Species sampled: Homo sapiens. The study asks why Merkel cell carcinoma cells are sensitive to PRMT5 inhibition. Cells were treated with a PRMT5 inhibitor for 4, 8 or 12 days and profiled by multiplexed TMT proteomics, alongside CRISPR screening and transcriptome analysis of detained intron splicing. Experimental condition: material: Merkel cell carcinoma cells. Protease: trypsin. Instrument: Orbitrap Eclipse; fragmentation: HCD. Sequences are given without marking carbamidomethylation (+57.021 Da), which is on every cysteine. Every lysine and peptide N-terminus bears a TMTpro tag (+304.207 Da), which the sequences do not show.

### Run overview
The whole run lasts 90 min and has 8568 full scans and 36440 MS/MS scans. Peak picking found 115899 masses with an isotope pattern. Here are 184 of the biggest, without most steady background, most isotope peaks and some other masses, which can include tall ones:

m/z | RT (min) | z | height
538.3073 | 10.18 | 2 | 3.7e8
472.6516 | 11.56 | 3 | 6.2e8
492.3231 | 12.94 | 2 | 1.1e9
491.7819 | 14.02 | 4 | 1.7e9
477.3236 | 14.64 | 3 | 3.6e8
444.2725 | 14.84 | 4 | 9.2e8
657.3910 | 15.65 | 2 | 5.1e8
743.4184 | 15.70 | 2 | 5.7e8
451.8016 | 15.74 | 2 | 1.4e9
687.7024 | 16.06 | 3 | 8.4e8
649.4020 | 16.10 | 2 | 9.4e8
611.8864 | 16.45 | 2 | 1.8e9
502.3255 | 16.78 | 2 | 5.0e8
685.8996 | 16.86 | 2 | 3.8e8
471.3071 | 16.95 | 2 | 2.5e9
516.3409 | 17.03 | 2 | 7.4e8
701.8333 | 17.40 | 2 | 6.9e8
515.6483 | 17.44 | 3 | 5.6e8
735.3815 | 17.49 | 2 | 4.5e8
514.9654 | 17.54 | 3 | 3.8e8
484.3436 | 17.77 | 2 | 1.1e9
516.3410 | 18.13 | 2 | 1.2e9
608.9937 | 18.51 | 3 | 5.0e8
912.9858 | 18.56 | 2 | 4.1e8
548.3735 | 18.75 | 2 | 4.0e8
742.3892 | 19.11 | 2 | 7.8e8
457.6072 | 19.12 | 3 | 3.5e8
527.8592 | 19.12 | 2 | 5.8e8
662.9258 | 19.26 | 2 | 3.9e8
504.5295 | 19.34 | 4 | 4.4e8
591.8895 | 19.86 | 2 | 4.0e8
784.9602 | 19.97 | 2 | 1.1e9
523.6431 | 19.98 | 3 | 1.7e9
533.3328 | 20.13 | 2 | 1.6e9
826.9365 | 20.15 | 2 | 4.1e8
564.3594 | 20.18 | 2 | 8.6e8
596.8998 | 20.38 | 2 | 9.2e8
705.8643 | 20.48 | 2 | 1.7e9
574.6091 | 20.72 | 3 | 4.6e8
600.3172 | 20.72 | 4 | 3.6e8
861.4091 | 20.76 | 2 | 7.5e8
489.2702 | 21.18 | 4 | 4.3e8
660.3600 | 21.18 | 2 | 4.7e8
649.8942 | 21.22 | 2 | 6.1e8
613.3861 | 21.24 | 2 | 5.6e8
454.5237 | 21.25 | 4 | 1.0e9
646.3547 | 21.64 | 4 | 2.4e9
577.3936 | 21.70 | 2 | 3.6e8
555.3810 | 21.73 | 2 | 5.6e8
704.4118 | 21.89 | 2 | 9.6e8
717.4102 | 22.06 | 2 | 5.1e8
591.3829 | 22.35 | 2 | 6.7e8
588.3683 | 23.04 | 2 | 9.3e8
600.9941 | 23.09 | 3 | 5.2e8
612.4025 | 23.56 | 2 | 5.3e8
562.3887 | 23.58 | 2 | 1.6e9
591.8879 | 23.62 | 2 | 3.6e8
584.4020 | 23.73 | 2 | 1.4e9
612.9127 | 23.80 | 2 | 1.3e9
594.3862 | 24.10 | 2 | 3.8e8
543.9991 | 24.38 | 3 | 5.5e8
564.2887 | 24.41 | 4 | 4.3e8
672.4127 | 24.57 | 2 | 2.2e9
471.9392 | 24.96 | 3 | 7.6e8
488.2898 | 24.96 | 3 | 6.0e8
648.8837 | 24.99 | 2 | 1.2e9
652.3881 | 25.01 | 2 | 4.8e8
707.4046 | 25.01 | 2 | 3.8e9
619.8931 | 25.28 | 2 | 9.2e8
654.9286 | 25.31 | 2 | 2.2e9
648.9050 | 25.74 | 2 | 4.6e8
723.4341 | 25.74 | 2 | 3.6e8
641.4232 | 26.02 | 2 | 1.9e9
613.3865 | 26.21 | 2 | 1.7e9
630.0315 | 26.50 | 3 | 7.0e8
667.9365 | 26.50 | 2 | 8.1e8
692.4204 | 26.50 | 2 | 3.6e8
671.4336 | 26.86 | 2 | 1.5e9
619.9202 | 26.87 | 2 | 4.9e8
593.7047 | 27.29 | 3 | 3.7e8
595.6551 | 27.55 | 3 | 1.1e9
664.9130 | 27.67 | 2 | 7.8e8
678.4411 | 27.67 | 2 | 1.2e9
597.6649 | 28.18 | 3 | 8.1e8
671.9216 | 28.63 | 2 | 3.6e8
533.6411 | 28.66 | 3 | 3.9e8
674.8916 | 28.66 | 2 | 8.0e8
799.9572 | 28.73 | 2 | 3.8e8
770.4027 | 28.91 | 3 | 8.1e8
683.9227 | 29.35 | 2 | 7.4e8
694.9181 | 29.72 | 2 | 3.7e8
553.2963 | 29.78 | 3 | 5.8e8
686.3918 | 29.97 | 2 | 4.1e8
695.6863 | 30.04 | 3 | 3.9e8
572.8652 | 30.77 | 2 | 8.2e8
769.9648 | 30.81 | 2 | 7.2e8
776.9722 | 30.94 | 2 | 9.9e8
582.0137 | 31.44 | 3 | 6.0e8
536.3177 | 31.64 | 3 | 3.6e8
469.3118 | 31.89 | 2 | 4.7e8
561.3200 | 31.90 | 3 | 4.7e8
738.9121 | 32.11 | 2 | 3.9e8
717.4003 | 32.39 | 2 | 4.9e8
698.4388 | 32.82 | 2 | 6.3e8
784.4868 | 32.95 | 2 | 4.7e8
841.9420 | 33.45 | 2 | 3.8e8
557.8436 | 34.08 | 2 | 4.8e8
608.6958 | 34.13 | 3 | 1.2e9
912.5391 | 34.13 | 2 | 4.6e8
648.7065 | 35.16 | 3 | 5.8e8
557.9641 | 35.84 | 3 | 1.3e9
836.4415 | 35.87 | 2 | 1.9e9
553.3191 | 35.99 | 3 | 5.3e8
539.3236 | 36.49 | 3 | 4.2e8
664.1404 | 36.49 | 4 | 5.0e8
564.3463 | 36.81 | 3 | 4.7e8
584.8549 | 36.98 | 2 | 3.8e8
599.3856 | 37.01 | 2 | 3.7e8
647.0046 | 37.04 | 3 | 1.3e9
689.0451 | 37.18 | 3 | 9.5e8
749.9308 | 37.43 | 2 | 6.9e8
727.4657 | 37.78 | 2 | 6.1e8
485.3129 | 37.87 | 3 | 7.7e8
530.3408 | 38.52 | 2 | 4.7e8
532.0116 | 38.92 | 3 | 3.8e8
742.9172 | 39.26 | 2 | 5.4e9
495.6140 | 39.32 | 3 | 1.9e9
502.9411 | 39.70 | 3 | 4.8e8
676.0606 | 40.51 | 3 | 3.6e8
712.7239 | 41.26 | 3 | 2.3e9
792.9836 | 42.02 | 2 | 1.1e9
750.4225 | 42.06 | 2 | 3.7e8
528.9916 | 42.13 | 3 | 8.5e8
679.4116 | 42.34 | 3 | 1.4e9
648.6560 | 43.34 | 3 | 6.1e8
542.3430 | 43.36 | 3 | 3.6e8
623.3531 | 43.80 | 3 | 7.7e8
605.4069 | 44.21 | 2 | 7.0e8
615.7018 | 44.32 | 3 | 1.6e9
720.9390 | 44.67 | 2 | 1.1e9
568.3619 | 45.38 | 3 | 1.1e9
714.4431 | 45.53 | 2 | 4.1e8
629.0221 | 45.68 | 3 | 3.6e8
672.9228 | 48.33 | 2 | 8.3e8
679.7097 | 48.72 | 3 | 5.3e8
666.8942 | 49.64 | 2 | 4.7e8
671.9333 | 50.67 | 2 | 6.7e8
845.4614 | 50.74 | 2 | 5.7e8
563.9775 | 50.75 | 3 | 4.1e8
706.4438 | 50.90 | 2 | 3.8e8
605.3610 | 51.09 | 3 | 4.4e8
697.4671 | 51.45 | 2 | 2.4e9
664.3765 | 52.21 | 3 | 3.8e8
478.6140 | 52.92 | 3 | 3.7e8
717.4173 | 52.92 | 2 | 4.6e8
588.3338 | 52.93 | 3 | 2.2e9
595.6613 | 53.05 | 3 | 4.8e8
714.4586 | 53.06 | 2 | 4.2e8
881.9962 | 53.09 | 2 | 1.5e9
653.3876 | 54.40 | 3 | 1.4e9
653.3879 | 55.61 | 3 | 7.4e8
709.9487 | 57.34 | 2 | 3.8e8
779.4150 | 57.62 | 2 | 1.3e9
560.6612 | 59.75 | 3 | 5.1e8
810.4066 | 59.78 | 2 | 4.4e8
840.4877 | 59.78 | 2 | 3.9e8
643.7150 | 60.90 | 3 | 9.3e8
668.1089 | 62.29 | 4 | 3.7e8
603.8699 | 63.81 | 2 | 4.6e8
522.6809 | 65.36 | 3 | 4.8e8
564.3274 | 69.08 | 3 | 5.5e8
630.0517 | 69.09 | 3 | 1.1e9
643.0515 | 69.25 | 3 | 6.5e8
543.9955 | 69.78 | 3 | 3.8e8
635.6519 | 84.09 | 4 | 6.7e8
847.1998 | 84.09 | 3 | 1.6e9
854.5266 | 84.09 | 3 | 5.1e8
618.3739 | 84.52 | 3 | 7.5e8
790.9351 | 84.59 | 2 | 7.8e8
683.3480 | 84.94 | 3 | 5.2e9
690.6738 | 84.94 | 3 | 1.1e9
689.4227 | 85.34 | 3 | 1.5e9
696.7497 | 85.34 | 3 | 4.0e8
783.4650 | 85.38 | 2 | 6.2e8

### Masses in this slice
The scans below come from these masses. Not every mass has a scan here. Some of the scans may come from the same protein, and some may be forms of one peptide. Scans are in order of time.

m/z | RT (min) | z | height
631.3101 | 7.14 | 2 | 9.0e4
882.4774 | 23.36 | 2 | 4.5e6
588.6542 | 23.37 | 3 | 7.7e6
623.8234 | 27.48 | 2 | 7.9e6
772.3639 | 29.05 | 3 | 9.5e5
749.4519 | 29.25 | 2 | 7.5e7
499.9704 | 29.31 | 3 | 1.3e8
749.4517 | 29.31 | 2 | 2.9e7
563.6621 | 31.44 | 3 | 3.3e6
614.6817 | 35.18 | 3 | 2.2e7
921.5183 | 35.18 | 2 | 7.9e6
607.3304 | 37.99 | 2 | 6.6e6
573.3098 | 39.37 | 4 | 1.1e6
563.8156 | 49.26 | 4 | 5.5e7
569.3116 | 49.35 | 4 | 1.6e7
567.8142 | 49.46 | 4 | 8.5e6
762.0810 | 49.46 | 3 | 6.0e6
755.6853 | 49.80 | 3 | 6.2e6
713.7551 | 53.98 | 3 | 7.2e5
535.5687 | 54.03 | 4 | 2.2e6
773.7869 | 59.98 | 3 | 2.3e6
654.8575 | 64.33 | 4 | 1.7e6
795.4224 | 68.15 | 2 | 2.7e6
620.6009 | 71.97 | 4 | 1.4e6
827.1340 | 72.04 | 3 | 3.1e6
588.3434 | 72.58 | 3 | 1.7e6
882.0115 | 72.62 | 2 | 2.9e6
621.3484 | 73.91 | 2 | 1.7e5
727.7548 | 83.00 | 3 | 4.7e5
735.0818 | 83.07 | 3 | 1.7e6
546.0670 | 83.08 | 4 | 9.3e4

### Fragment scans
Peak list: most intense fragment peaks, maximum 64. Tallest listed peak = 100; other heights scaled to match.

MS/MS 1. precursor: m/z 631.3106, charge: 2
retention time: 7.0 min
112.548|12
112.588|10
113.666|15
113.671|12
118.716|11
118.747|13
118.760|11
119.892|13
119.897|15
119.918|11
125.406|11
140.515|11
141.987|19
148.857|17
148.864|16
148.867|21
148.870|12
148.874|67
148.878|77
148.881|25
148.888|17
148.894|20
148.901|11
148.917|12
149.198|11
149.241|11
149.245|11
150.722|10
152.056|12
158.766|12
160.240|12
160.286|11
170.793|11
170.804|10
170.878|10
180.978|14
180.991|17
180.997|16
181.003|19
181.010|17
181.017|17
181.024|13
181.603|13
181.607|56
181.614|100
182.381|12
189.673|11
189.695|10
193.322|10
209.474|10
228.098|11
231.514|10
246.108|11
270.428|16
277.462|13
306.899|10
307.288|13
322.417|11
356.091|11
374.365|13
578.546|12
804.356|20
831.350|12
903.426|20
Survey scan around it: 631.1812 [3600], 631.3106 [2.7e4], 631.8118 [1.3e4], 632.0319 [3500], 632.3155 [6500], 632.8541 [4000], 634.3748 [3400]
What each peak is: no ion series assigned
Peptide call: unknown

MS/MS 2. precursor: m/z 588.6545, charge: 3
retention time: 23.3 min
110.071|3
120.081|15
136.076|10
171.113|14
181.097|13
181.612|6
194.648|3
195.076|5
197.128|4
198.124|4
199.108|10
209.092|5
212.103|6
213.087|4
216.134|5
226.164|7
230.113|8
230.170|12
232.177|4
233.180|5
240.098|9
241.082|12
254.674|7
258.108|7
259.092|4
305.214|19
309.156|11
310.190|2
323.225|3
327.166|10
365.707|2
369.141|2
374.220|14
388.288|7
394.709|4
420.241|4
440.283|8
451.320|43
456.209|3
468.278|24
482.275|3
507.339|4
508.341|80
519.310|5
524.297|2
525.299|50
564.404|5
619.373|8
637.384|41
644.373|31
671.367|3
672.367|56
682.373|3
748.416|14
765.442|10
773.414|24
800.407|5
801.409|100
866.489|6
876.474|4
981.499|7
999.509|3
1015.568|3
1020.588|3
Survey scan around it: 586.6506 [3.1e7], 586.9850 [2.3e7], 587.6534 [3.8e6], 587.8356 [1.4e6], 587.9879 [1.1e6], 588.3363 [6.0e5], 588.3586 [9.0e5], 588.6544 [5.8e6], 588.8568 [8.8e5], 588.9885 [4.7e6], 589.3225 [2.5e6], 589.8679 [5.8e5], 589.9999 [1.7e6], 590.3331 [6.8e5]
What each peak is:
451.320: y1 +K
226.164: y1^2
508.341: y2 +G
254.674: y2^2
637.384: y3 +E
765.442: y4 +Q
866.489: y5 +T
482.275: y6^2 +P
468.278: b1 +Y
525.299: b2 +G
672.367: b3 +F
801.409: b4 +E
999.509: b6 +PT
619.373: y3-H2O
310.190: y3-H2O^2
748.416: y4-NH3
374.220: y4-H2O^2
981.499: b6-H2O
440.283: a1
644.373: a3
773.414: a4
171.113: internal-PT-CO
181.097: internal-PT-H2O
199.108: internal-PT
212.103: internal-TQ-H2O
230.113: internal-TQ
240.098: internal-QE-H2O
258.108: internal-QE
309.156: internal-PTQ-H2O
327.166: internal-PTQ
456.209: internal-EPTQ
120.081: imm F
136.076: imm Y
305.214: cleaved tag
Peptide call: YGFEPTQEGK
Probability: 99%
Source protein: Large ribosomal subunit protein mL41 (MRPL41, Q8IXM3)

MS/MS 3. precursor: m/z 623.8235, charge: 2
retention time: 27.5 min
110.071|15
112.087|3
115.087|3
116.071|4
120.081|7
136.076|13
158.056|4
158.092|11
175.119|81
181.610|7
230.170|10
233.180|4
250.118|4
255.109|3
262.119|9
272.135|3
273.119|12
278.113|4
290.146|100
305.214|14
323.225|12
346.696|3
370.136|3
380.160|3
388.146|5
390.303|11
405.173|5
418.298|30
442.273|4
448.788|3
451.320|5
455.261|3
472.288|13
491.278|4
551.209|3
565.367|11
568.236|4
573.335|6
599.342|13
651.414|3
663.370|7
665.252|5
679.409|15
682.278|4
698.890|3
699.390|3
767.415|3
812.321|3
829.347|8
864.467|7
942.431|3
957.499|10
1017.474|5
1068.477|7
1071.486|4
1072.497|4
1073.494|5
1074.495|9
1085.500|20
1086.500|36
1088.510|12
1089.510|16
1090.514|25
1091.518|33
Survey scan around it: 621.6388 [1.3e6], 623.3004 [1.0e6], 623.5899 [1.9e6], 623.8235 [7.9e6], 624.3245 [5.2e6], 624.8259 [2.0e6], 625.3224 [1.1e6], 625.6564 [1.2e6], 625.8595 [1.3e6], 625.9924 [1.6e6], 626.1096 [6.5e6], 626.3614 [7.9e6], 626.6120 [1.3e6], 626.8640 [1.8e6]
What each peak is:
175.119: y1 +R
290.146: y2 +D
405.173: y3 +D
568.236: y4 +Y
682.278: y5 +N
829.347: y6 +F
418.298: b1 +L
565.367: b2 +F
679.409: b3 +N
957.499: b5 +YD
158.092: y1-NH3
272.135: y2-H2O
273.119: y2-NH3
388.146: y3-NH3
551.209: y4-NH3
665.252: y5-NH3
812.321: y6-NH3
390.303: a1
651.414: a3
250.118: internal-NY-CO
262.119: internal-FN
278.113: internal-NY
112.087: imm R-NH3
120.081: imm F
136.076: imm Y
305.214: cleaved tag
Peptide call: LFNYDDR
Probability: 99%
Source protein: Actin-related protein 2/3 complex subunit 1A (ARPC1A, Q92747)

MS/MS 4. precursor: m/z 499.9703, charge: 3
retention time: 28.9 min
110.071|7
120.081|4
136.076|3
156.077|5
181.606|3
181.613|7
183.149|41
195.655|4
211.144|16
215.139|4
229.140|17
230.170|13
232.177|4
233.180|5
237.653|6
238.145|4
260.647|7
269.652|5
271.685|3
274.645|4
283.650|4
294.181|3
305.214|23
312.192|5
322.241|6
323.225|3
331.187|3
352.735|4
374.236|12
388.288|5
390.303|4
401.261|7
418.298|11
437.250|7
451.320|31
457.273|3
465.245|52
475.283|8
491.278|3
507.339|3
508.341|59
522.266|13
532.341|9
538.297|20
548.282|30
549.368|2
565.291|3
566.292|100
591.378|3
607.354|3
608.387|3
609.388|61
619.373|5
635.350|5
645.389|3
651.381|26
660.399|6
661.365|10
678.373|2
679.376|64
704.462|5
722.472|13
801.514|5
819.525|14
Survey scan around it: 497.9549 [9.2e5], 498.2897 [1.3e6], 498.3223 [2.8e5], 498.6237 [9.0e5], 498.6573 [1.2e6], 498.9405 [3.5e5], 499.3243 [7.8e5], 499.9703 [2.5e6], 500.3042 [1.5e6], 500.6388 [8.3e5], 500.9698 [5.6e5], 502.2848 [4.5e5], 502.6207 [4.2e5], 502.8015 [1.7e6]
What each peak is:
451.320: y1 +K
508.341: y2 +G
609.388: y3 +T
722.472: y4 +L
819.525: y5 +P
465.245: b1 +C
566.292: b2 +T
679.376: b3 +L
591.378: y3-H2O
704.462: y4-H2O
352.735: y4-H2O^2
801.514: y5-H2O
401.261: y5-H2O^2
548.282: b2-H2O
661.365: b3-H2O
437.250: a1
538.297: a2
651.381: a3
183.149: internal-LP-CO
211.144: internal-LP
215.139: internal-TL
294.181: internal-TLP-H2O
312.192: internal-TLP
305.214: cleaved tag
Peptide call: CTLPLTGK
Probability: 99%
Source protein: Succinyl-CoA:3-ketoacid coenzyme A transferase 1, mitochondrial (OXCT1, P55809)

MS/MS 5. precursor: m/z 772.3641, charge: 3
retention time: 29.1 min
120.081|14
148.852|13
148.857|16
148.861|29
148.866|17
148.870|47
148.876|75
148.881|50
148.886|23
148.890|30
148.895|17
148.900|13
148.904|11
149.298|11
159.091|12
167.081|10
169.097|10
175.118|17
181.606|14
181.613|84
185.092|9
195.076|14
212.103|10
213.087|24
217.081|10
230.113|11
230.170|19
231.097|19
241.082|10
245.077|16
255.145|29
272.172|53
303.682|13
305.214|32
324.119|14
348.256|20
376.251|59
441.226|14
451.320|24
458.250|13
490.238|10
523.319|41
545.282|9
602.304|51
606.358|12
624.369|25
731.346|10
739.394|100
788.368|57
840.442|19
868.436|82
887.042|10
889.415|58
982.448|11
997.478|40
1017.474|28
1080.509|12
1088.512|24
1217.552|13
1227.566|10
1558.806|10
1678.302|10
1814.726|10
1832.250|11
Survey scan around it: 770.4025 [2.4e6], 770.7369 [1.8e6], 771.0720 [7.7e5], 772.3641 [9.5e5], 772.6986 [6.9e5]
What each peak is:
175.118: y1 +R
272.172: y2 +P
458.250: y3 +W
545.282: y4 +S
602.304: y5 +G
731.346: y6 +E
788.368: y7 +G
889.415: y8 +T
1017.474: y9 +Q
1088.512: y10 +A
1217.552: y11 +E
376.251: b1 +A
523.319: b2 +F
624.369: b3 +T
739.394: b4 +D
868.436: b5 +E
997.478: b6 +E
1227.566: b8 +TE
255.145: y2-NH3
441.226: y3-NH3
606.358: b3-H2O
1080.509: b7-H2O
348.256: a1
840.442: a5
212.103: internal-QT-H2O
213.087: internal-ET-H2O
217.081: internal-TD
230.113: internal-QT
231.097: internal-ET
245.077: internal-DE
120.081: imm F
159.091: imm W
305.214: cleaved tag
Peptide call: AFTDEETEAQTGEGSWPR
Probability: 99%
Source protein: Dystrophia myotonica WD repeat-containing protein (DMWD, Q09019)

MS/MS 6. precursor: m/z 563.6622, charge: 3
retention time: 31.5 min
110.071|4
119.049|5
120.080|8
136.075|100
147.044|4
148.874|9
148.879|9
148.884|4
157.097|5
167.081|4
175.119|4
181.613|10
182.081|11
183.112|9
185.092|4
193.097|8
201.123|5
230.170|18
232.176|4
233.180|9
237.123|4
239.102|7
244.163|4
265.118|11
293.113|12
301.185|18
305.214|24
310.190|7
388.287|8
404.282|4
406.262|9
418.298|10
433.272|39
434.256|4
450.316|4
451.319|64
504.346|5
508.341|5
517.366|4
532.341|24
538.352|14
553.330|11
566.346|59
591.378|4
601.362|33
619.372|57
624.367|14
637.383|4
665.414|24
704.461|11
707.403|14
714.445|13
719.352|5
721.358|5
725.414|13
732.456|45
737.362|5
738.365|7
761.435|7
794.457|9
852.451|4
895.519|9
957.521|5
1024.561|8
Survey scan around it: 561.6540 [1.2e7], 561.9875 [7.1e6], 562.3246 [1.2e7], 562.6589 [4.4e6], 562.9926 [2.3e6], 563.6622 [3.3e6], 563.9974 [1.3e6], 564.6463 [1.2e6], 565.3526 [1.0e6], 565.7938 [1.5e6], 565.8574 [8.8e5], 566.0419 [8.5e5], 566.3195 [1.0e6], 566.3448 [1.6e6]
What each peak is:
451.319: y1 +K
566.346: y2 +D
665.414: y3 +V
794.457: y4 +E
957.521: y5 +Y
433.272: b1 +Q
532.341: b2 +V
619.372: b3 +S
732.456: b4 +I
895.519: b5 +Y
1024.561: b6 +E
601.362: b3-H2O
714.445: b4-H2O
504.346: a2
591.378: a3
704.461: a4
183.112: internal-SI-H2O
201.123: internal-SI
265.118: internal-YE-CO
293.113: internal-YE
136.075: imm Y
305.214: cleaved tag
Peptide call: QVSIYEVDK
Probability: 99%
Source protein: Actin-related protein 2/3 complex subunit 1A (ARPC1A, Q92747)

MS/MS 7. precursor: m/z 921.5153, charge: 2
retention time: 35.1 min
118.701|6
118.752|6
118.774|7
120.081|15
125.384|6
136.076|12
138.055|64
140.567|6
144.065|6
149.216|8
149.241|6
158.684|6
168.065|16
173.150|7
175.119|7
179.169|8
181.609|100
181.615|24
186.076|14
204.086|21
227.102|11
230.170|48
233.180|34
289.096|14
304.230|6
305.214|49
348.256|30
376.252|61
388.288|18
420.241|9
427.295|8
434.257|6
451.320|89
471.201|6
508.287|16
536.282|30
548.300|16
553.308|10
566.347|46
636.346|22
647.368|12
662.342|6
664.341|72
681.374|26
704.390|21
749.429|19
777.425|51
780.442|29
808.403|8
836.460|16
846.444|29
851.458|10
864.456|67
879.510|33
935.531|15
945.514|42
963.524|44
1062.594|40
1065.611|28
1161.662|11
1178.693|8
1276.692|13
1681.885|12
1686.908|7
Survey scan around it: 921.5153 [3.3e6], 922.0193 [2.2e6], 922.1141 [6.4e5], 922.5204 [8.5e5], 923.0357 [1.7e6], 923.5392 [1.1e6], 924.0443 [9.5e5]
What each peak is:
451.320: y1 +K
566.347: y2 +D
681.374: y3 +D
780.442: y4 +V
879.510: y5 +V
1065.611: y7 +SV
1178.693: y8 +L
376.252: b1 +A
536.282: b2 +C
664.341: b3 +Q
777.425: b4 +L
864.456: b5 +S
963.524: b6 +V
1062.594: b7 +V
1161.662: b8 +V
1276.692: b9 +D
846.444: b5-H2O
945.514: b6-H2O
348.256: a1
508.287: a2
636.346: a3
749.429: a4
836.460: a5
935.531: a6
289.096: internal-CQ
305.214: cleaved tag
Peptide call: ACQLSVVVDDK
Probability: 99%
Source protein: DNA (cytosine-5)-methyltransferase 1 (DNMT1, P26358)

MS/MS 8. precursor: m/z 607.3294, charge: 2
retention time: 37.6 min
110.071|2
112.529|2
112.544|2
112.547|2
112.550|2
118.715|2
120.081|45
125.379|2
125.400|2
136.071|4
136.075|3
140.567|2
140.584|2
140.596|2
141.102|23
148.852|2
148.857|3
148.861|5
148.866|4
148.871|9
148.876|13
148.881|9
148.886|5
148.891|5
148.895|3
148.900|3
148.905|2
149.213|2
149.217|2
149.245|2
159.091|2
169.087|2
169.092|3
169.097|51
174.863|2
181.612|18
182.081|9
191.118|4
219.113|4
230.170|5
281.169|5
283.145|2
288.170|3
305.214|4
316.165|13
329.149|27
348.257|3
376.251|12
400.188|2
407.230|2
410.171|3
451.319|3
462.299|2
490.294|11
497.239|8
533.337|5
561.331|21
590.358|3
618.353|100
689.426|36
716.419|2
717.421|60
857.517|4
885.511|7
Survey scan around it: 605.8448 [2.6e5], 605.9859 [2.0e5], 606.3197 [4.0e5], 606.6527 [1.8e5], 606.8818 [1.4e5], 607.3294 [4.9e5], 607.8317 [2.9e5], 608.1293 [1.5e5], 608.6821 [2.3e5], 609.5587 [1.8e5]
What each peak is:
182.081: y1 +Y
329.149: y2 +F
400.188: y3 +A
497.239: y4 +P
376.251: b1 +A
490.294: b3 +GG
561.331: b4 +A
618.353: b5 +G
717.421: b6 +V
885.511: b8 +PA
348.257: a1
462.299: a3
533.337: a4
590.358: a5
689.426: a6
857.517: a8
141.102: internal-PA-CO
169.097: internal-PA
191.118: internal-AF-CO
219.113: internal-AF
316.165: internal-PAF
120.081: imm F
136.075: imm Y
305.214: cleaved tag
Peptide call: AGGAGVPAFY
Probability: 99%
Source protein: Succinyl-CoA:3-ketoacid coenzyme A transferase 1, mitochondrial (OXCT1, P55809) (or a close relative)

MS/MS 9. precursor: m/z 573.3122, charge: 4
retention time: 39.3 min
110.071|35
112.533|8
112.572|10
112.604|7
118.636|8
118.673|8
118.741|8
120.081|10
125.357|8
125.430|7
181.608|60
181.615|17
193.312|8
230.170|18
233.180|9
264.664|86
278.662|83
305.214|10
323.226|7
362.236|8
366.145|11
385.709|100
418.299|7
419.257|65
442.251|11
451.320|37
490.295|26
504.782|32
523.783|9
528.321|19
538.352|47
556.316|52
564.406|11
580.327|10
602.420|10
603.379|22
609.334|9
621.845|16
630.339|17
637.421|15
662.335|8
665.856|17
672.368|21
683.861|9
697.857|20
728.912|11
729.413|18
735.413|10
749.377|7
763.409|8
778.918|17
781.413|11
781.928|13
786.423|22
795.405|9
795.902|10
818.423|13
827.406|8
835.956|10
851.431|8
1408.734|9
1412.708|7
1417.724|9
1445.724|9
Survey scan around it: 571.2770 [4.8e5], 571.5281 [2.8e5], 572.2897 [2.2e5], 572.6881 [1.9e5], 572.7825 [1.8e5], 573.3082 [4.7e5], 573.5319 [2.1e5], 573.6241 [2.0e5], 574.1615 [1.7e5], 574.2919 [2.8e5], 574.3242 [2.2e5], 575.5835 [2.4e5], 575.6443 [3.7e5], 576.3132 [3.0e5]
What each peak is: no ion series assigned
Peptide call: none found

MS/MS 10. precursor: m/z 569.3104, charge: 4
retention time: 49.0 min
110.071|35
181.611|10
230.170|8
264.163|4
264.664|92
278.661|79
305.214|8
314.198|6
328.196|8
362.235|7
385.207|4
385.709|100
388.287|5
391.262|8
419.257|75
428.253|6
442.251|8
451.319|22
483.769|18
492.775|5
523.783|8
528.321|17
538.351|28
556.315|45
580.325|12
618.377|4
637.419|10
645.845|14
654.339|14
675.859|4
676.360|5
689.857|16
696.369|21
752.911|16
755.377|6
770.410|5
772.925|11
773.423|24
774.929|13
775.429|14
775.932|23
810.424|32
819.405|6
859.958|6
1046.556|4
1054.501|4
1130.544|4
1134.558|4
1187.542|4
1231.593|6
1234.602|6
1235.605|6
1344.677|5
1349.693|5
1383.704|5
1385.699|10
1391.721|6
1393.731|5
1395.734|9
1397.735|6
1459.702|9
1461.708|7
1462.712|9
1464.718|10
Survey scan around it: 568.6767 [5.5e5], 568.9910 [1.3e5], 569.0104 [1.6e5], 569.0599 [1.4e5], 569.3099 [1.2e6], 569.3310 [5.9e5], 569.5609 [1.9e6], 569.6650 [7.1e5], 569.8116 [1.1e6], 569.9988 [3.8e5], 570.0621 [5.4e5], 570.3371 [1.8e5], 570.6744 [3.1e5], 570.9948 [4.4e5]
What each peak is: no ion series assigned
Peptide call: unknown

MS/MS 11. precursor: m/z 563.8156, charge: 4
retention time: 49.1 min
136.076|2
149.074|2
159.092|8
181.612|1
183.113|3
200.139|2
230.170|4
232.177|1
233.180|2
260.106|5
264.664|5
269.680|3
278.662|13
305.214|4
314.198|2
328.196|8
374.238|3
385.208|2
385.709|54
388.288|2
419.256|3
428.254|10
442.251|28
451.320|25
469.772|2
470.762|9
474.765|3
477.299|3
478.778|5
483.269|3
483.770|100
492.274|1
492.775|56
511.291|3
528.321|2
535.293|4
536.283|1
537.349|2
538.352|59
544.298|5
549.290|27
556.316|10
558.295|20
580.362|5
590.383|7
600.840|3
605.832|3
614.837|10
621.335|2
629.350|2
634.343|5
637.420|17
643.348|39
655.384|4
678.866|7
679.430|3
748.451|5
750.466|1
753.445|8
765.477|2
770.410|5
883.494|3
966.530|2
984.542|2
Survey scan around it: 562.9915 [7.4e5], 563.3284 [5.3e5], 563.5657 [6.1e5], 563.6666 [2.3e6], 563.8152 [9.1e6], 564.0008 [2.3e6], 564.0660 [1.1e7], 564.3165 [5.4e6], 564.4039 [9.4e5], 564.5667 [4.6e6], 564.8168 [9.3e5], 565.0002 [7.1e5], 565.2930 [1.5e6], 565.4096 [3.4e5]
What each peak is:
451.320: y1 +K
538.352: y2 +S
269.680: y2^2
637.420: y3 +V
765.477: y4 +Q
419.256: b2 +GG
556.316: b3 +H
278.662: b3^2
655.384: b4 +V
328.196: b4^2
770.410: b5 +D
385.709: b5^2
883.494: b6 +L
442.251: b6^2
984.542: b7 +T
492.775: b7^2
558.295: b8^2 +M
614.837: b9^2 +L
643.348: b10^2 +G
678.866: b11^2 +A
748.451: y4-NH3
374.238: y4-H2O^2
966.530: b7-H2O
483.770: b7-H2O^2
549.290: b8-H2O^2
605.832: b9-H2O^2
634.343: b10-H2O^2
528.321: a3
260.106: internal-MQ
305.214: cleaved tag
Peptide call: GGHVDLTMLGAMQVSK
Probability: 99%
Source protein: Succinyl-CoA:3-ketoacid coenzyme A transferase 1, mitochondrial (OXCT1, P55809)

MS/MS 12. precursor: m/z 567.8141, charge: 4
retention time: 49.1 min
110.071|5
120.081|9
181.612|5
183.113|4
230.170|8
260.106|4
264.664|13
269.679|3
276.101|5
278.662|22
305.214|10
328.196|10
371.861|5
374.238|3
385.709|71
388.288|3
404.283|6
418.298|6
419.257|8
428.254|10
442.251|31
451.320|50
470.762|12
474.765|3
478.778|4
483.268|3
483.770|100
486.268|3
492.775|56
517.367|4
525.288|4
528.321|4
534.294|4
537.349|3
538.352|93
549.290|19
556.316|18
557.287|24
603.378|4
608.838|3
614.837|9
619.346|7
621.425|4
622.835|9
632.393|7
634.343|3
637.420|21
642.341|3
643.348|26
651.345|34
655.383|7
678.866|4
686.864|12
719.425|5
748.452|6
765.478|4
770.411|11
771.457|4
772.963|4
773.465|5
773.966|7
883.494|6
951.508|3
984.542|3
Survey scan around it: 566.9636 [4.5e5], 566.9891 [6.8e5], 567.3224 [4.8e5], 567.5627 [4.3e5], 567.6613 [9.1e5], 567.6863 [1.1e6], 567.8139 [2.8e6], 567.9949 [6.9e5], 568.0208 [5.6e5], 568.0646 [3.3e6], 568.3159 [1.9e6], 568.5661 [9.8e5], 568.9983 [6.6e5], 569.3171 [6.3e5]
Against scan 11, this peptide measures about 15.99 Da heavier. Recurring here: that scan's b6^2, b7, b7^2, y1, y2, y2^2, y3 and y4. Moved by the same mass, divided by the ion's charge: scan 11's b9^2 to 622.835, b10^2 to 651.345, b11^2 to 686.864.
What each peak is:
451.320: y1 +K
538.352: y2 +S
269.679: y2^2
637.420: y3 +V
765.478: y4 +Q
419.257: b2 +GG
556.316: b3 +H
278.662: b3^2
655.383: b4 +V
328.196: b4^2
770.411: b5 +D
385.709: b5^2
883.494: b6 +L
442.251: b6^2
984.542: b7 +T
492.775: b7^2
622.835: b9^2 +M(+15.99)L
651.345: b10^2 +G
686.864: b11^2 +A
748.452: y4-NH3
374.238: y4-H2O^2
634.343: y9-NH3^2
483.770: b7-H2O^2
557.287: b8-H2O^2
642.341: b10-H2O^2
528.321: a3
260.106: internal-MQ
110.071: imm H
305.214: cleaved tag
Peptide call: GGHVDLTM(+15.99)LGAMQVSK
Probability: 70%
Not ruled out: GGHVDLTMLGAM(+15.99)QVSK (30%)
The fragments leave the site open.
Source protein: Succinyl-CoA:3-ketoacid coenzyme A transferase 1, mitochondrial (OXCT1, P55809)

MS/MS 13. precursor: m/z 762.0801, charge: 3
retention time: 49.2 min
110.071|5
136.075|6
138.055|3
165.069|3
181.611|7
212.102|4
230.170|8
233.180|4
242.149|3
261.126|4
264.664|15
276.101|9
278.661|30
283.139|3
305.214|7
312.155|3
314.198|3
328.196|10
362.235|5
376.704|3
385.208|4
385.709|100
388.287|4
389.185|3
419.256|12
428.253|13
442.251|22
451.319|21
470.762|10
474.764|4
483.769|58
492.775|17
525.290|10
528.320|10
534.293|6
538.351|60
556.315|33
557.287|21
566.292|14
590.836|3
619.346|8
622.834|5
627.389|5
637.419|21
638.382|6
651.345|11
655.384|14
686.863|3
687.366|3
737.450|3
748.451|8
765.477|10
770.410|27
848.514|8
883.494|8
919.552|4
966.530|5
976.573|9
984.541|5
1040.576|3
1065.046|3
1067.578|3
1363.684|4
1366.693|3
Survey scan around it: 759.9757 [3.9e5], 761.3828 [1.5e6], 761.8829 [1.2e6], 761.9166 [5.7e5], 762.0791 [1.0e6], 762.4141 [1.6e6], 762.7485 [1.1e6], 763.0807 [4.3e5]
Compared with scan 11, the neutral mass is about 31.99 Da heavier. Recurring here: that scan's b6, b6^2, b7, b7^2, y1, y2, y3 and y4.
What each peak is:
451.319: y1 +K
538.351: y2 +S
637.419: y3 +V
765.477: y4 +Q
1040.576: y7 +GAM(+15.99)
362.235: b1 +G
419.256: b2 +G
556.315: b3 +H
278.661: b3^2
655.384: b4 +V
328.196: b4^2
770.410: b5 +D
385.709: b5^2
883.494: b6 +L
442.251: b6^2
984.541: b7 +T
492.775: b7^2
566.292: b8^2 +M(+15.99)
622.834: b9^2 +L
651.345: b10^2 +G
686.863: b11^2 +A
748.451: y4-NH3
848.514: y5-CH4SO
919.552: y6-CH4SO
976.573: y7-CH4SO
376.704: b5-H2O^2
966.530: b7-H2O
483.769: b7-H2O^2
1067.578: b8-CH4SO
557.287: b8-H2O^2
528.320: a3
627.389: a4
242.149: internal-LGA
261.126: internal-M(+15.99)L
276.101: internal-M(+15.99)Q
389.185: internal-M(+15.99)LGA
110.071: imm H
305.214: cleaved tag
687.366: b11^2 13C
Peptide call: GGHVDLTM(+15.99)LGAM(+15.99)QVSK
Probability: 99%
Source protein: Succinyl-CoA:3-ketoacid coenzyme A transferase 1, mitochondrial (OXCT1, P55809)

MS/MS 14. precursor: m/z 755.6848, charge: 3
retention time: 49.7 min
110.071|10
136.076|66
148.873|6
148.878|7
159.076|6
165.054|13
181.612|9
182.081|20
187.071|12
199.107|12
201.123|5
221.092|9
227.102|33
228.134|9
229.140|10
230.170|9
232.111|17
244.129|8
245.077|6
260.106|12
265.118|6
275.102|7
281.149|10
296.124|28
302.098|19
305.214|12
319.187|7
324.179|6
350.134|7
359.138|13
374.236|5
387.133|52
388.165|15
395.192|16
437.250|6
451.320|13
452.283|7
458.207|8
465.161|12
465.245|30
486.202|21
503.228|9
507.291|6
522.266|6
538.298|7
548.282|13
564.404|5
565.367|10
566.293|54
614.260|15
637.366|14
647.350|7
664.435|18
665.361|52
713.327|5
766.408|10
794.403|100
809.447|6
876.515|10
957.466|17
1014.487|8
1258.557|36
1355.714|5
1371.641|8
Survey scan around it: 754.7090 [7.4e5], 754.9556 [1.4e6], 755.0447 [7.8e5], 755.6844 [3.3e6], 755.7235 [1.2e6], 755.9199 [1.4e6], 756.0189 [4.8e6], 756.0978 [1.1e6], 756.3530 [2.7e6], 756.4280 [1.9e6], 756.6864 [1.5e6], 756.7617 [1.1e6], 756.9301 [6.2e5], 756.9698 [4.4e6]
What each peak is:
182.081: y1 +Y
281.149: y2 +V
465.245: b1 +C
566.293: b2 +T
665.361: b3 +V
794.403: b4 +E
957.466: b5 +Y
1014.487: b6 +G
1258.557: b8 +ED
1371.641: b9 +L
548.282: b2-H2O
647.350: b3-H2O
437.250: a1
538.298: a2
637.366: a3
766.408: a4
159.076: internal-GE-CO
187.071: internal-GE
199.107: internal-PE-CO
201.123: internal-TV
221.092: internal-YG
227.102: internal-PE
228.134: internal-VQ
232.111: internal-CV-CO
245.077: internal-ED
260.106: internal-CV
302.098: internal-GED
350.134: internal-EYG
387.133: internal-PEC
388.165: internal-CVQ
465.161: internal-YGED
486.202: internal-PECV
614.260: internal-PECVQ
713.327: internal-PECVQV
136.076: imm Y
305.214: cleaved tag
Peptide call: CTVEYGEDLPECVQVY
Probability: 99%
Source protein: DNA (cytosine-5)-methyltransferase 1 (DNMT1, P26358)

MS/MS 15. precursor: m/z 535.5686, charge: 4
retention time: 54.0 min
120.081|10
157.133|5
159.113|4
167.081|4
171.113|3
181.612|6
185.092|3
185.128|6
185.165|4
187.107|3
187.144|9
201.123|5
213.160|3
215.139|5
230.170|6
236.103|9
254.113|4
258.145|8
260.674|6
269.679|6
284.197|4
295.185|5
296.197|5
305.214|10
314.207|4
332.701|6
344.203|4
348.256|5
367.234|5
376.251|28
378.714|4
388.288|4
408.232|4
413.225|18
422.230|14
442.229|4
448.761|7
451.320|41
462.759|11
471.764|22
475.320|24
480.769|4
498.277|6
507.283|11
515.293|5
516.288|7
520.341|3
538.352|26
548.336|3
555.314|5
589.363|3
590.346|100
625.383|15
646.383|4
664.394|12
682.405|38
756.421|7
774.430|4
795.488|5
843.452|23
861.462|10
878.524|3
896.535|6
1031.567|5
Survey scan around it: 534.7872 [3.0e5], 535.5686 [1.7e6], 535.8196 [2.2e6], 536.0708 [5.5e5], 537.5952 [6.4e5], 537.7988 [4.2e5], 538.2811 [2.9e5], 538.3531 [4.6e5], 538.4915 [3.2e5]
What each peak is:
451.320: y1 +K
538.352: y2 +S
269.679: y2^2
625.383: y3 +S
682.405: y4 +G
795.488: y5 +L
896.535: y6 +T
376.251: b1 +A
475.320: b2 +V
590.346: b3 +D
774.430: b5 +PS
861.462: b6 +S
1031.567: b8 +VA
520.341: y2-H2O
260.674: y2-H2O^2
664.394: y4-H2O
332.701: y4-H2O^2
878.524: y6-H2O
756.421: b5-H2O
843.452: b6-H2O
348.256: a1
157.133: internal-AL-CO
159.113: internal-SV-CO
167.081: internal-PS-H2O
171.113: internal-VA
185.092: internal-PS
185.128: internal-AL
185.165: internal-LV-CO
187.107: internal-SV
187.144: internal-TL-CO
201.123: internal-VT
213.160: internal-LV
215.139: internal-TL
258.145: internal-SVA
284.197: internal-VAL
296.197: internal-LVT-H2O
314.207: internal-LVT
442.229: internal-PSSVA
555.314: internal-PSSVAL
305.214: cleaved tag
Peptide call: AVDPSSVALVTLGSSK
Probability: 99%
Source protein: Nuclear pore membrane glycoprotein 210 (NUP210, Q8TEM1)

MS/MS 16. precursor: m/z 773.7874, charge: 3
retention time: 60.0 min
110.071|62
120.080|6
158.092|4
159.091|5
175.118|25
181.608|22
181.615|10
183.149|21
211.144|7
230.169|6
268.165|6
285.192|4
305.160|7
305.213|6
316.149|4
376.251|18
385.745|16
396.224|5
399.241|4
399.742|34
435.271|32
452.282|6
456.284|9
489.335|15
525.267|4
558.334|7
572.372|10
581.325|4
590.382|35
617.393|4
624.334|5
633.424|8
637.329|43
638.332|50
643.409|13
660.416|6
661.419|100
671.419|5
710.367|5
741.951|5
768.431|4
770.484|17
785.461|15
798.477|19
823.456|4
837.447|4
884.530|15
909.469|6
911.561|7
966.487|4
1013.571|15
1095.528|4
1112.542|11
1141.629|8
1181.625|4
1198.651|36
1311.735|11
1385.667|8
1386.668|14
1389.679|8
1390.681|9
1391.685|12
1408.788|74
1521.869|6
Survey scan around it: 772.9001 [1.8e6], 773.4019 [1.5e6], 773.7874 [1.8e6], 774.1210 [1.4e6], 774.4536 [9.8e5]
What each peak is:
175.118: y1 +R
558.334: y5
671.419: y6 +L
785.461: y7 +N
884.530: y8 +V
1013.571: y9 +E
1141.629: y10 +Q
1198.651: y11 +G
1311.735: y12 +L
1408.788: y13 +P
1521.869: y14 +L
376.251: b1 +A
489.335: b2 +L
590.382: b3 +T
661.419: b4 +A
798.477: b5 +H
399.742: b5^2
911.561: b6 +L
456.284: b6^2
158.092: y1-NH3
768.431: y7-NH3
1181.625: y11-NH3
572.372: b3-H2O
643.409: b4-H2O
633.424: a4
770.484: a5
183.149: internal-LP-CO
211.144: internal-LP
268.165: internal-PLG
396.224: internal-PLGQ
525.267: internal-PLGQE
624.334: internal-PLGQEV
110.071: imm H
305.213: cleaved tag
Peptide call: ALTAHLPLGQEVNLAQLAR
Probability: 99%
Source protein: Peroxisomal ATPase PEX6 (PEX6, Q13608)

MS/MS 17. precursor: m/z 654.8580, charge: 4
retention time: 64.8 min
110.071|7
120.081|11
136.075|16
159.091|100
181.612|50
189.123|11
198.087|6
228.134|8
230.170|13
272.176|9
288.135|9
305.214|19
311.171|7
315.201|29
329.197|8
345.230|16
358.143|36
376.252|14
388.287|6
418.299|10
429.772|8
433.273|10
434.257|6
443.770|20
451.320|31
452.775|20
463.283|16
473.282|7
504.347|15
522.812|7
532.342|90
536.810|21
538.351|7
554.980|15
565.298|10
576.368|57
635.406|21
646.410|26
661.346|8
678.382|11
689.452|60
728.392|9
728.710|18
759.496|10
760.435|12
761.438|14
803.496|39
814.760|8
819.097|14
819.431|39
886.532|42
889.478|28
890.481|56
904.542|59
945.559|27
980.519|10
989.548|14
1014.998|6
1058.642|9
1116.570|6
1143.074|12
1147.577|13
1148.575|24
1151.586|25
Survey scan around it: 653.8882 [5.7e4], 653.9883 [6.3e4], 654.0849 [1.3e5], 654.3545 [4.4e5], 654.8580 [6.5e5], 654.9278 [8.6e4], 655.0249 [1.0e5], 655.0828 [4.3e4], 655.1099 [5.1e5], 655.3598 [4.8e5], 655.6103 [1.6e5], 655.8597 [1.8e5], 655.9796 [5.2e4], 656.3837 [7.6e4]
What each peak is:
451.320: y1 +K
538.351: y2 +S
635.406: y3 +P
554.980: y12^3
728.392: y16^3
434.257: b1 +E
565.298: b2 +M
678.382: b3 +L
661.346: b9^2
1147.577: b8-H2O
120.081: imm F
159.091: imm W
305.214: cleaved tag
Peptide call: EMLFEGGPRPWILEPSK + a sodium ion in place of a proton (+21.982 Da) (site open)
Probability: 65%
Source protein: Nuclear pore membrane glycoprotein 210 (NUP210, Q8TEM1), if the peptide is right

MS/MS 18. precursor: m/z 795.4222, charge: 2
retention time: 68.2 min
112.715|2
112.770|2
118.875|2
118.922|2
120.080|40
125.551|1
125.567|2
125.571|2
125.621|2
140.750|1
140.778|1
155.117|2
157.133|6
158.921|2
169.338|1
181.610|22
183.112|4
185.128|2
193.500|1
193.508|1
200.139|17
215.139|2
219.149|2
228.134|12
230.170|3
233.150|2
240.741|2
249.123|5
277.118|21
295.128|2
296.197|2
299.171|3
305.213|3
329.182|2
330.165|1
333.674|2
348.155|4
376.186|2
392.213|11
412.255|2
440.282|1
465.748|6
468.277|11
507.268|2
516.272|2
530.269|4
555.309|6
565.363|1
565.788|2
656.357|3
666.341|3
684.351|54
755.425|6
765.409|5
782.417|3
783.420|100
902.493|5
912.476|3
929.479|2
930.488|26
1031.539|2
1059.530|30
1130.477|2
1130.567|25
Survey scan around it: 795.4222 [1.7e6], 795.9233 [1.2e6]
What each peak is:
233.150: y2 +IT
468.277: b1 +Y
555.309: b2 +S
684.351: b3 +E
783.420: b4 +V
930.488: b5 +F
1059.530: b6 +E
1130.567: b7 +A
215.139: y2-H2O
329.182: y3-H2O
330.165: y3-NH3
666.341: b3-H2O
765.409: b4-H2O
912.476: b5-H2O
440.282: a1
656.357: a3
755.425: a4
902.493: a5
1031.539: a6
157.133: internal-AI-CO
185.128: internal-AI
200.139: internal-IN-CO
228.134: internal-IN
249.123: internal-FE-CO
277.118: internal-FE
299.171: internal-AIN
348.155: internal-FEA
376.186: internal-EVF
412.255: internal-AINI
120.080: imm F
305.213: cleaved tag
Peptide call: YSEVFEAINIT
Probability: 99%
Source protein: Casein kinase II subunit alpha (CSNK2A1, P68400) (or a close relative)

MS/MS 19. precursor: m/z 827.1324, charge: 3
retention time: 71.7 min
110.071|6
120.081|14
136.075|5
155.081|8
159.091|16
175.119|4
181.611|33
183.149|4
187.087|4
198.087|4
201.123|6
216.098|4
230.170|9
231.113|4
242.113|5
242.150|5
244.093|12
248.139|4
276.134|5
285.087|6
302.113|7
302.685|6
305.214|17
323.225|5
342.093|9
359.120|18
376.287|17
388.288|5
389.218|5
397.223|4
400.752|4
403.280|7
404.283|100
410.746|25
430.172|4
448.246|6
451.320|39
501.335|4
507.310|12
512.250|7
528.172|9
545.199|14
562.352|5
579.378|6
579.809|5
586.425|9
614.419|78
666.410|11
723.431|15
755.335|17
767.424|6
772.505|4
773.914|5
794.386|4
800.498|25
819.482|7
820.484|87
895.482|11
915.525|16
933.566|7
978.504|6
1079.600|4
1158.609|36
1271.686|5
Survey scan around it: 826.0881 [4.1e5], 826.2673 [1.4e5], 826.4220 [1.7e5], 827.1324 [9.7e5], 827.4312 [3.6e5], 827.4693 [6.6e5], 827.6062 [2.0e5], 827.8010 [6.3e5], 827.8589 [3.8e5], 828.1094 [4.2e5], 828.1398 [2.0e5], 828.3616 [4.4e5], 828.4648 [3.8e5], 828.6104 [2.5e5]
What each peak is:
451.320: y1 +K
579.378: y2 +Q
666.410: y3 +S
723.431: y4 +G
820.484: y5 +P
410.746: y5^2
933.566: y6 +L
404.283: b1 +V
501.335: b2 +P
614.419: b3 +I
800.498: b4 +W
915.525: b5 +D
1158.609: b7 +QD
1271.686: b8 +I
562.352: y2-NH3
376.287: a1
586.425: a3
772.505: a4
155.081: internal-PG
198.087: internal-SQ-H2O
216.098: internal-SQ
242.113: internal-PGS
242.150: internal-IQ
244.093: internal-DQ
248.139: internal-QF-CO
276.134: internal-QF
302.113: internal-WD
359.120: internal-DQD
389.218: internal-IQF
397.223: internal-PIW
430.172: internal-WDQ
512.250: internal-PIWD
545.199: internal-WDQD
755.335: internal-PIWDQD
120.081: imm F
159.091: imm W
305.214: cleaved tag
Peptide call: VPIWDQDIQFLPGSQK
Probability: 99%
Source protein: WD repeat-containing protein 74 (WDR74, Q6RFH5)

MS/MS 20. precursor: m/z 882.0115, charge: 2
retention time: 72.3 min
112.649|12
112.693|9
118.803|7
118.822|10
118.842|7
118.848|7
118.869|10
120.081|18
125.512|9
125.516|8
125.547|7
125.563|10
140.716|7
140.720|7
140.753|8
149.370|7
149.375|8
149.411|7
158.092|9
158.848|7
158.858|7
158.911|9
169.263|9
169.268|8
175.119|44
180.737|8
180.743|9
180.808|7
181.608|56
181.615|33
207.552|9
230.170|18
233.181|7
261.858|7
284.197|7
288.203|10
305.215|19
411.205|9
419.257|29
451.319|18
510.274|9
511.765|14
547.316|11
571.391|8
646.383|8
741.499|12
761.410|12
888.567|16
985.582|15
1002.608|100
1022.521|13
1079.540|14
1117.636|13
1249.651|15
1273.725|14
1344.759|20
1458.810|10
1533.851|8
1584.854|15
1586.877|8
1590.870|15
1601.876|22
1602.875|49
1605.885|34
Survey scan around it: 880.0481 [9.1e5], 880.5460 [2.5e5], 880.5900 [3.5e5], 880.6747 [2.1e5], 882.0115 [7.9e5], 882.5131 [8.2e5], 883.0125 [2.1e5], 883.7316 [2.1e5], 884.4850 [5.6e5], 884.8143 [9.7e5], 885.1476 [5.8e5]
What each peak is:
175.119: y1 +R
288.203: y2 +L
571.391: y5 +GLL
741.499: y7 +GL
888.567: y8 +F
1002.608: y9 +N
1117.636: y10 +D
1273.725: y12 +GV
1344.759: y13 +A
419.257: b1 +N
547.316: b3 +AG
646.383: b4 +V
761.410: b5 +D
1022.521: b7 +NF
1079.540: b8 +G
1249.651: b10 +LG
158.092: y1-NH3
985.582: y9-NH3
284.197: internal-LGL
120.081: imm F
305.215: cleaved tag
Peptide call: NAGVDNFGLGLLLR
Probability: 99%
Source protein: Succinyl-CoA:3-ketoacid coenzyme A transferase 1, mitochondrial (OXCT1, P55809)

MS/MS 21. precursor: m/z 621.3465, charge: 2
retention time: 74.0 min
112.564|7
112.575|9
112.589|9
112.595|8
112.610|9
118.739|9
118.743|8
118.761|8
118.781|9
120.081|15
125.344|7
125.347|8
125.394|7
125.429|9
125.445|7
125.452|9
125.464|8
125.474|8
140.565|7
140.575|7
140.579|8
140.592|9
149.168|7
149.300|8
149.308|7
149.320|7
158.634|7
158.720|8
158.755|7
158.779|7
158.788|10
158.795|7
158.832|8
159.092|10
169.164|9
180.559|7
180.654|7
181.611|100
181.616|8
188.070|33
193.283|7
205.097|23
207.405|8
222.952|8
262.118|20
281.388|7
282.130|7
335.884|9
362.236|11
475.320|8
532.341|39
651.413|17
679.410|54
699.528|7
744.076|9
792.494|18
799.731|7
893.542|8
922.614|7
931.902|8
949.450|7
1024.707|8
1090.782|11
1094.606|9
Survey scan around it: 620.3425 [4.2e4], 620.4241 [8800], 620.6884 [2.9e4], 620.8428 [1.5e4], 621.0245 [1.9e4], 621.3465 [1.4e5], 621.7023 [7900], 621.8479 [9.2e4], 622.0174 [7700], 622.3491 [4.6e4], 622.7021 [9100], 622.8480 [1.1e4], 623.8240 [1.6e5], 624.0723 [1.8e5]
What each peak is:
205.097: y1 +W
262.118: y2 +G
362.236: b1 +G
475.320: b2 +I
532.341: b3 +G
679.410: b4 +F
792.494: b5 +L
893.542: b6 +T
651.413: a4
120.081: imm F
159.092: imm W
Peptide call: GIGFLTSGW
Probability: 99%
Source protein: Large ribosomal subunit protein mL41 (MRPL41, Q8IXM3)

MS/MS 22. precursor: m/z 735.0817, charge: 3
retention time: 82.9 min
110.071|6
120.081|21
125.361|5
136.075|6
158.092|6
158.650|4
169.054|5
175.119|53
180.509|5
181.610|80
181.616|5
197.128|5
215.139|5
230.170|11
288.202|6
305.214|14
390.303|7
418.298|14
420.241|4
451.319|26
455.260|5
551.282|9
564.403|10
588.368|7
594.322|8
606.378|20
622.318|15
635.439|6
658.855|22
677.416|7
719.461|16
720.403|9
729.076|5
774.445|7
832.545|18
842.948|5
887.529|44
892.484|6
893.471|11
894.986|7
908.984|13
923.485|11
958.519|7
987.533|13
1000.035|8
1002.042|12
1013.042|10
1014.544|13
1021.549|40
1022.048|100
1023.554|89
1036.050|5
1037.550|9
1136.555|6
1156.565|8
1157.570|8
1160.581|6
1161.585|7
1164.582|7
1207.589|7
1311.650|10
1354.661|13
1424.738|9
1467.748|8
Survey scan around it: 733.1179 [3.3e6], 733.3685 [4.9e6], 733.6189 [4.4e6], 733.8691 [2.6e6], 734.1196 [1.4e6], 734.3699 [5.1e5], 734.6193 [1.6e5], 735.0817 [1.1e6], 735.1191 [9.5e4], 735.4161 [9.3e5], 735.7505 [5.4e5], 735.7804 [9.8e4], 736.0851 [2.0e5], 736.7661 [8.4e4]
What each peak is:
175.119: y1 +R
288.202: y2 +L
774.445: y7
887.529: y8 +I
842.948: y15^2
893.471: y16^2 +T
418.298: b1 +L
606.378: b3 +TS
719.461: b4 +I
832.545: b5 +I
158.092: y1-NH3
1136.555: y10-NH3
1207.589: y11-NH3
1354.661: y12-NH3
1467.748: y13-NH3
588.368: b3-H2O
390.303: a1
729.076: precursor-H2O^3
120.081: imm F
305.214: cleaved tag
Peptide call: LTSIIFAEDITTGQVLR with a sodium ion in place of a proton (+21.982 Da); the site is not settled
Probability: 90%
Source protein: Nuclear pore membrane glycoprotein 210 (NUP210, Q8TEM1)

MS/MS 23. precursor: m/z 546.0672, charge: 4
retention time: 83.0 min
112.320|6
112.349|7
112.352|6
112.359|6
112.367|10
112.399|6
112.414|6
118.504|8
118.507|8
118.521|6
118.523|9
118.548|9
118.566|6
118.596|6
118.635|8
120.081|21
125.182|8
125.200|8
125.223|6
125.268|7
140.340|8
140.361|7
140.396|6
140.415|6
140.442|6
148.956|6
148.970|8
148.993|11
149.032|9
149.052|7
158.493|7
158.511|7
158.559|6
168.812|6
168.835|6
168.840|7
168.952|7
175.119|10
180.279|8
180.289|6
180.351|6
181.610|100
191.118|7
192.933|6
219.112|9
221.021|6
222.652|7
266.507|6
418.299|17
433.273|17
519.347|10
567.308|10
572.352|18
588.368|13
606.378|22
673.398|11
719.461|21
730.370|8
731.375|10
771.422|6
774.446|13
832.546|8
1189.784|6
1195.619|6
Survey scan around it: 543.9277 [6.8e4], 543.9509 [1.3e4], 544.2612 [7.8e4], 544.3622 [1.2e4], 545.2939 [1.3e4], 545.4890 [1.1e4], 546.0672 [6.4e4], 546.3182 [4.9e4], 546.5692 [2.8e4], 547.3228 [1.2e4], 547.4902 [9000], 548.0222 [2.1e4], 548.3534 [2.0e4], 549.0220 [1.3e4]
Compared with scan 22, the neutral mass is about 21.98 Da lighter. Shared peaks include that scan's b1, b3, b4, b5, y1 and y7.
What each peak is:
175.119: y1 +R
572.352: y5
673.398: y6 +T
774.446: y7 +T
418.299: b1 +L
519.347: b2 +T
606.378: b3 +S
719.461: b4 +I
832.546: b5 +I
588.368: b3-H2O
120.081: imm F
Peptide call: LTSIIFAEDITTGQVLR
Probability: 99%
Source protein: Nuclear pore membrane glycoprotein 210 (NUP210, Q8TEM1)

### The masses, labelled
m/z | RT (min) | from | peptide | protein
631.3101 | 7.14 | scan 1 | unassigned | -
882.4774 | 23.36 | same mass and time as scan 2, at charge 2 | YGFEPTQEGK | MRPL41
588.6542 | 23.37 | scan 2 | YGFEPTQEGK | MRPL41
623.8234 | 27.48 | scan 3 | LFNYDDR | ARPC1A
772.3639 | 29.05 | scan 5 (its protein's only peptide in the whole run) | AFTDEETEAQTGEGSWPR | DMWD (rests on one peptide)
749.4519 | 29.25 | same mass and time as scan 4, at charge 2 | CTLPLTGK | OXCT1
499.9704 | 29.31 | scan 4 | CTLPLTGK | OXCT1
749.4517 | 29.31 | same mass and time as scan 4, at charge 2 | CTLPLTGK | OXCT1
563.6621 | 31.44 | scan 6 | QVSIYEVDK | ARPC1A
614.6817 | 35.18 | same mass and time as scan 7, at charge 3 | ACQLSVVVDDK | DNMT1
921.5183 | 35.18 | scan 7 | ACQLSVVVDDK | DNMT1
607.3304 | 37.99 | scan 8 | AGGAGVPAFY | OXCT1 (or a close relative)
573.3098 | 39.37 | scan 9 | unassigned | -
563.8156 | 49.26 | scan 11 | GGHVDLTMLGAMQVSK | OXCT1
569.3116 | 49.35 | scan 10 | unassigned | -
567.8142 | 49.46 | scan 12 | GGHVDLTM(+15.99)LGAMQVSK (site uncertain) | OXCT1
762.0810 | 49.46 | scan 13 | GGHVDLTM(+15.99)LGAM(+15.99)QVSK | OXCT1
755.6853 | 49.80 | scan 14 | CTVEYGEDLPECVQVY | DNMT1
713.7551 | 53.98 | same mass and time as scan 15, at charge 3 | AVDPSSVALVTLGSSK | NUP210
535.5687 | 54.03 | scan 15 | AVDPSSVALVTLGSSK | NUP210
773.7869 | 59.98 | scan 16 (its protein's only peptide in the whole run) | ALTAHLPLGQEVNLAQLAR | PEX6 (rests on one peptide)
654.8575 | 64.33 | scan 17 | EMLFEGGPRPWILEPSK with a sodium ion in place of a proton (+21.982 Da) (unlocalised) (uncertain) | NUP210, if the peptide is right
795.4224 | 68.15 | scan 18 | YSEVFEAINIT | CSNK2A1 (or a close relative)
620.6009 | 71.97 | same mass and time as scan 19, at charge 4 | VPIWDQDIQFLPGSQK | WDR74
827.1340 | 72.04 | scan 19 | VPIWDQDIQFLPGSQK | WDR74
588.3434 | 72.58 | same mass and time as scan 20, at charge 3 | NAGVDNFGLGLLLR | OXCT1
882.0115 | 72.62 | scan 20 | NAGVDNFGLGLLLR | OXCT1
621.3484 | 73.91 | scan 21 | GIGFLTSGW | MRPL41
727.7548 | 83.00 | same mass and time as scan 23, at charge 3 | LTSIIFAEDITTGQVLR | NUP210
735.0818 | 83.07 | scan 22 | LTSIIFAEDITTGQVLR and a sodium ion in place of a proton (+21.982 Da), position not fixed by the fragments | NUP210
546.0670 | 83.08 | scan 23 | LTSIIFAEDITTGQVLR | NUP210

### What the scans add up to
- Scans 2 and 21: 2 peptides of Large ribosomal subunit protein mL41 (MRPL41, Q8IXM3). These scans cover residues 40-48 and 117-126 of its 137 residues.
- Scans 3 and 6: 2 peptides of Actin-related protein 2/3 complex subunit 1A (ARPC1A, Q92747). These scans cover residues 271-277 and 329-337 of its 370 residues.
- Scans 4, 8, 11, 12, 13 and 20: 4 peptides of Succinyl-CoA:3-ketoacid coenzyme A transferase 1, mitochondrial (OXCT1, P55809). These scans cover residues 91-104, 147-156, 391-406 and 456-463 of its 520 residues. 1 of the peptides could also come from a close relative.
- Scans 7 and 14: 2 peptides of DNA (cytosine-5)-methyltransferase 1 (DNMT1, P26358). These scans cover residues 1060-1075 and 1338-1348 of its 1616 residues.
- Scans 15, 22 and 23: 2 peptides of Nuclear pore membrane glycoprotein 210 (NUP210, Q8TEM1). These scans cover residues 92-108 and 645-660 of its 1887 residues. Scan 17 may belong here too.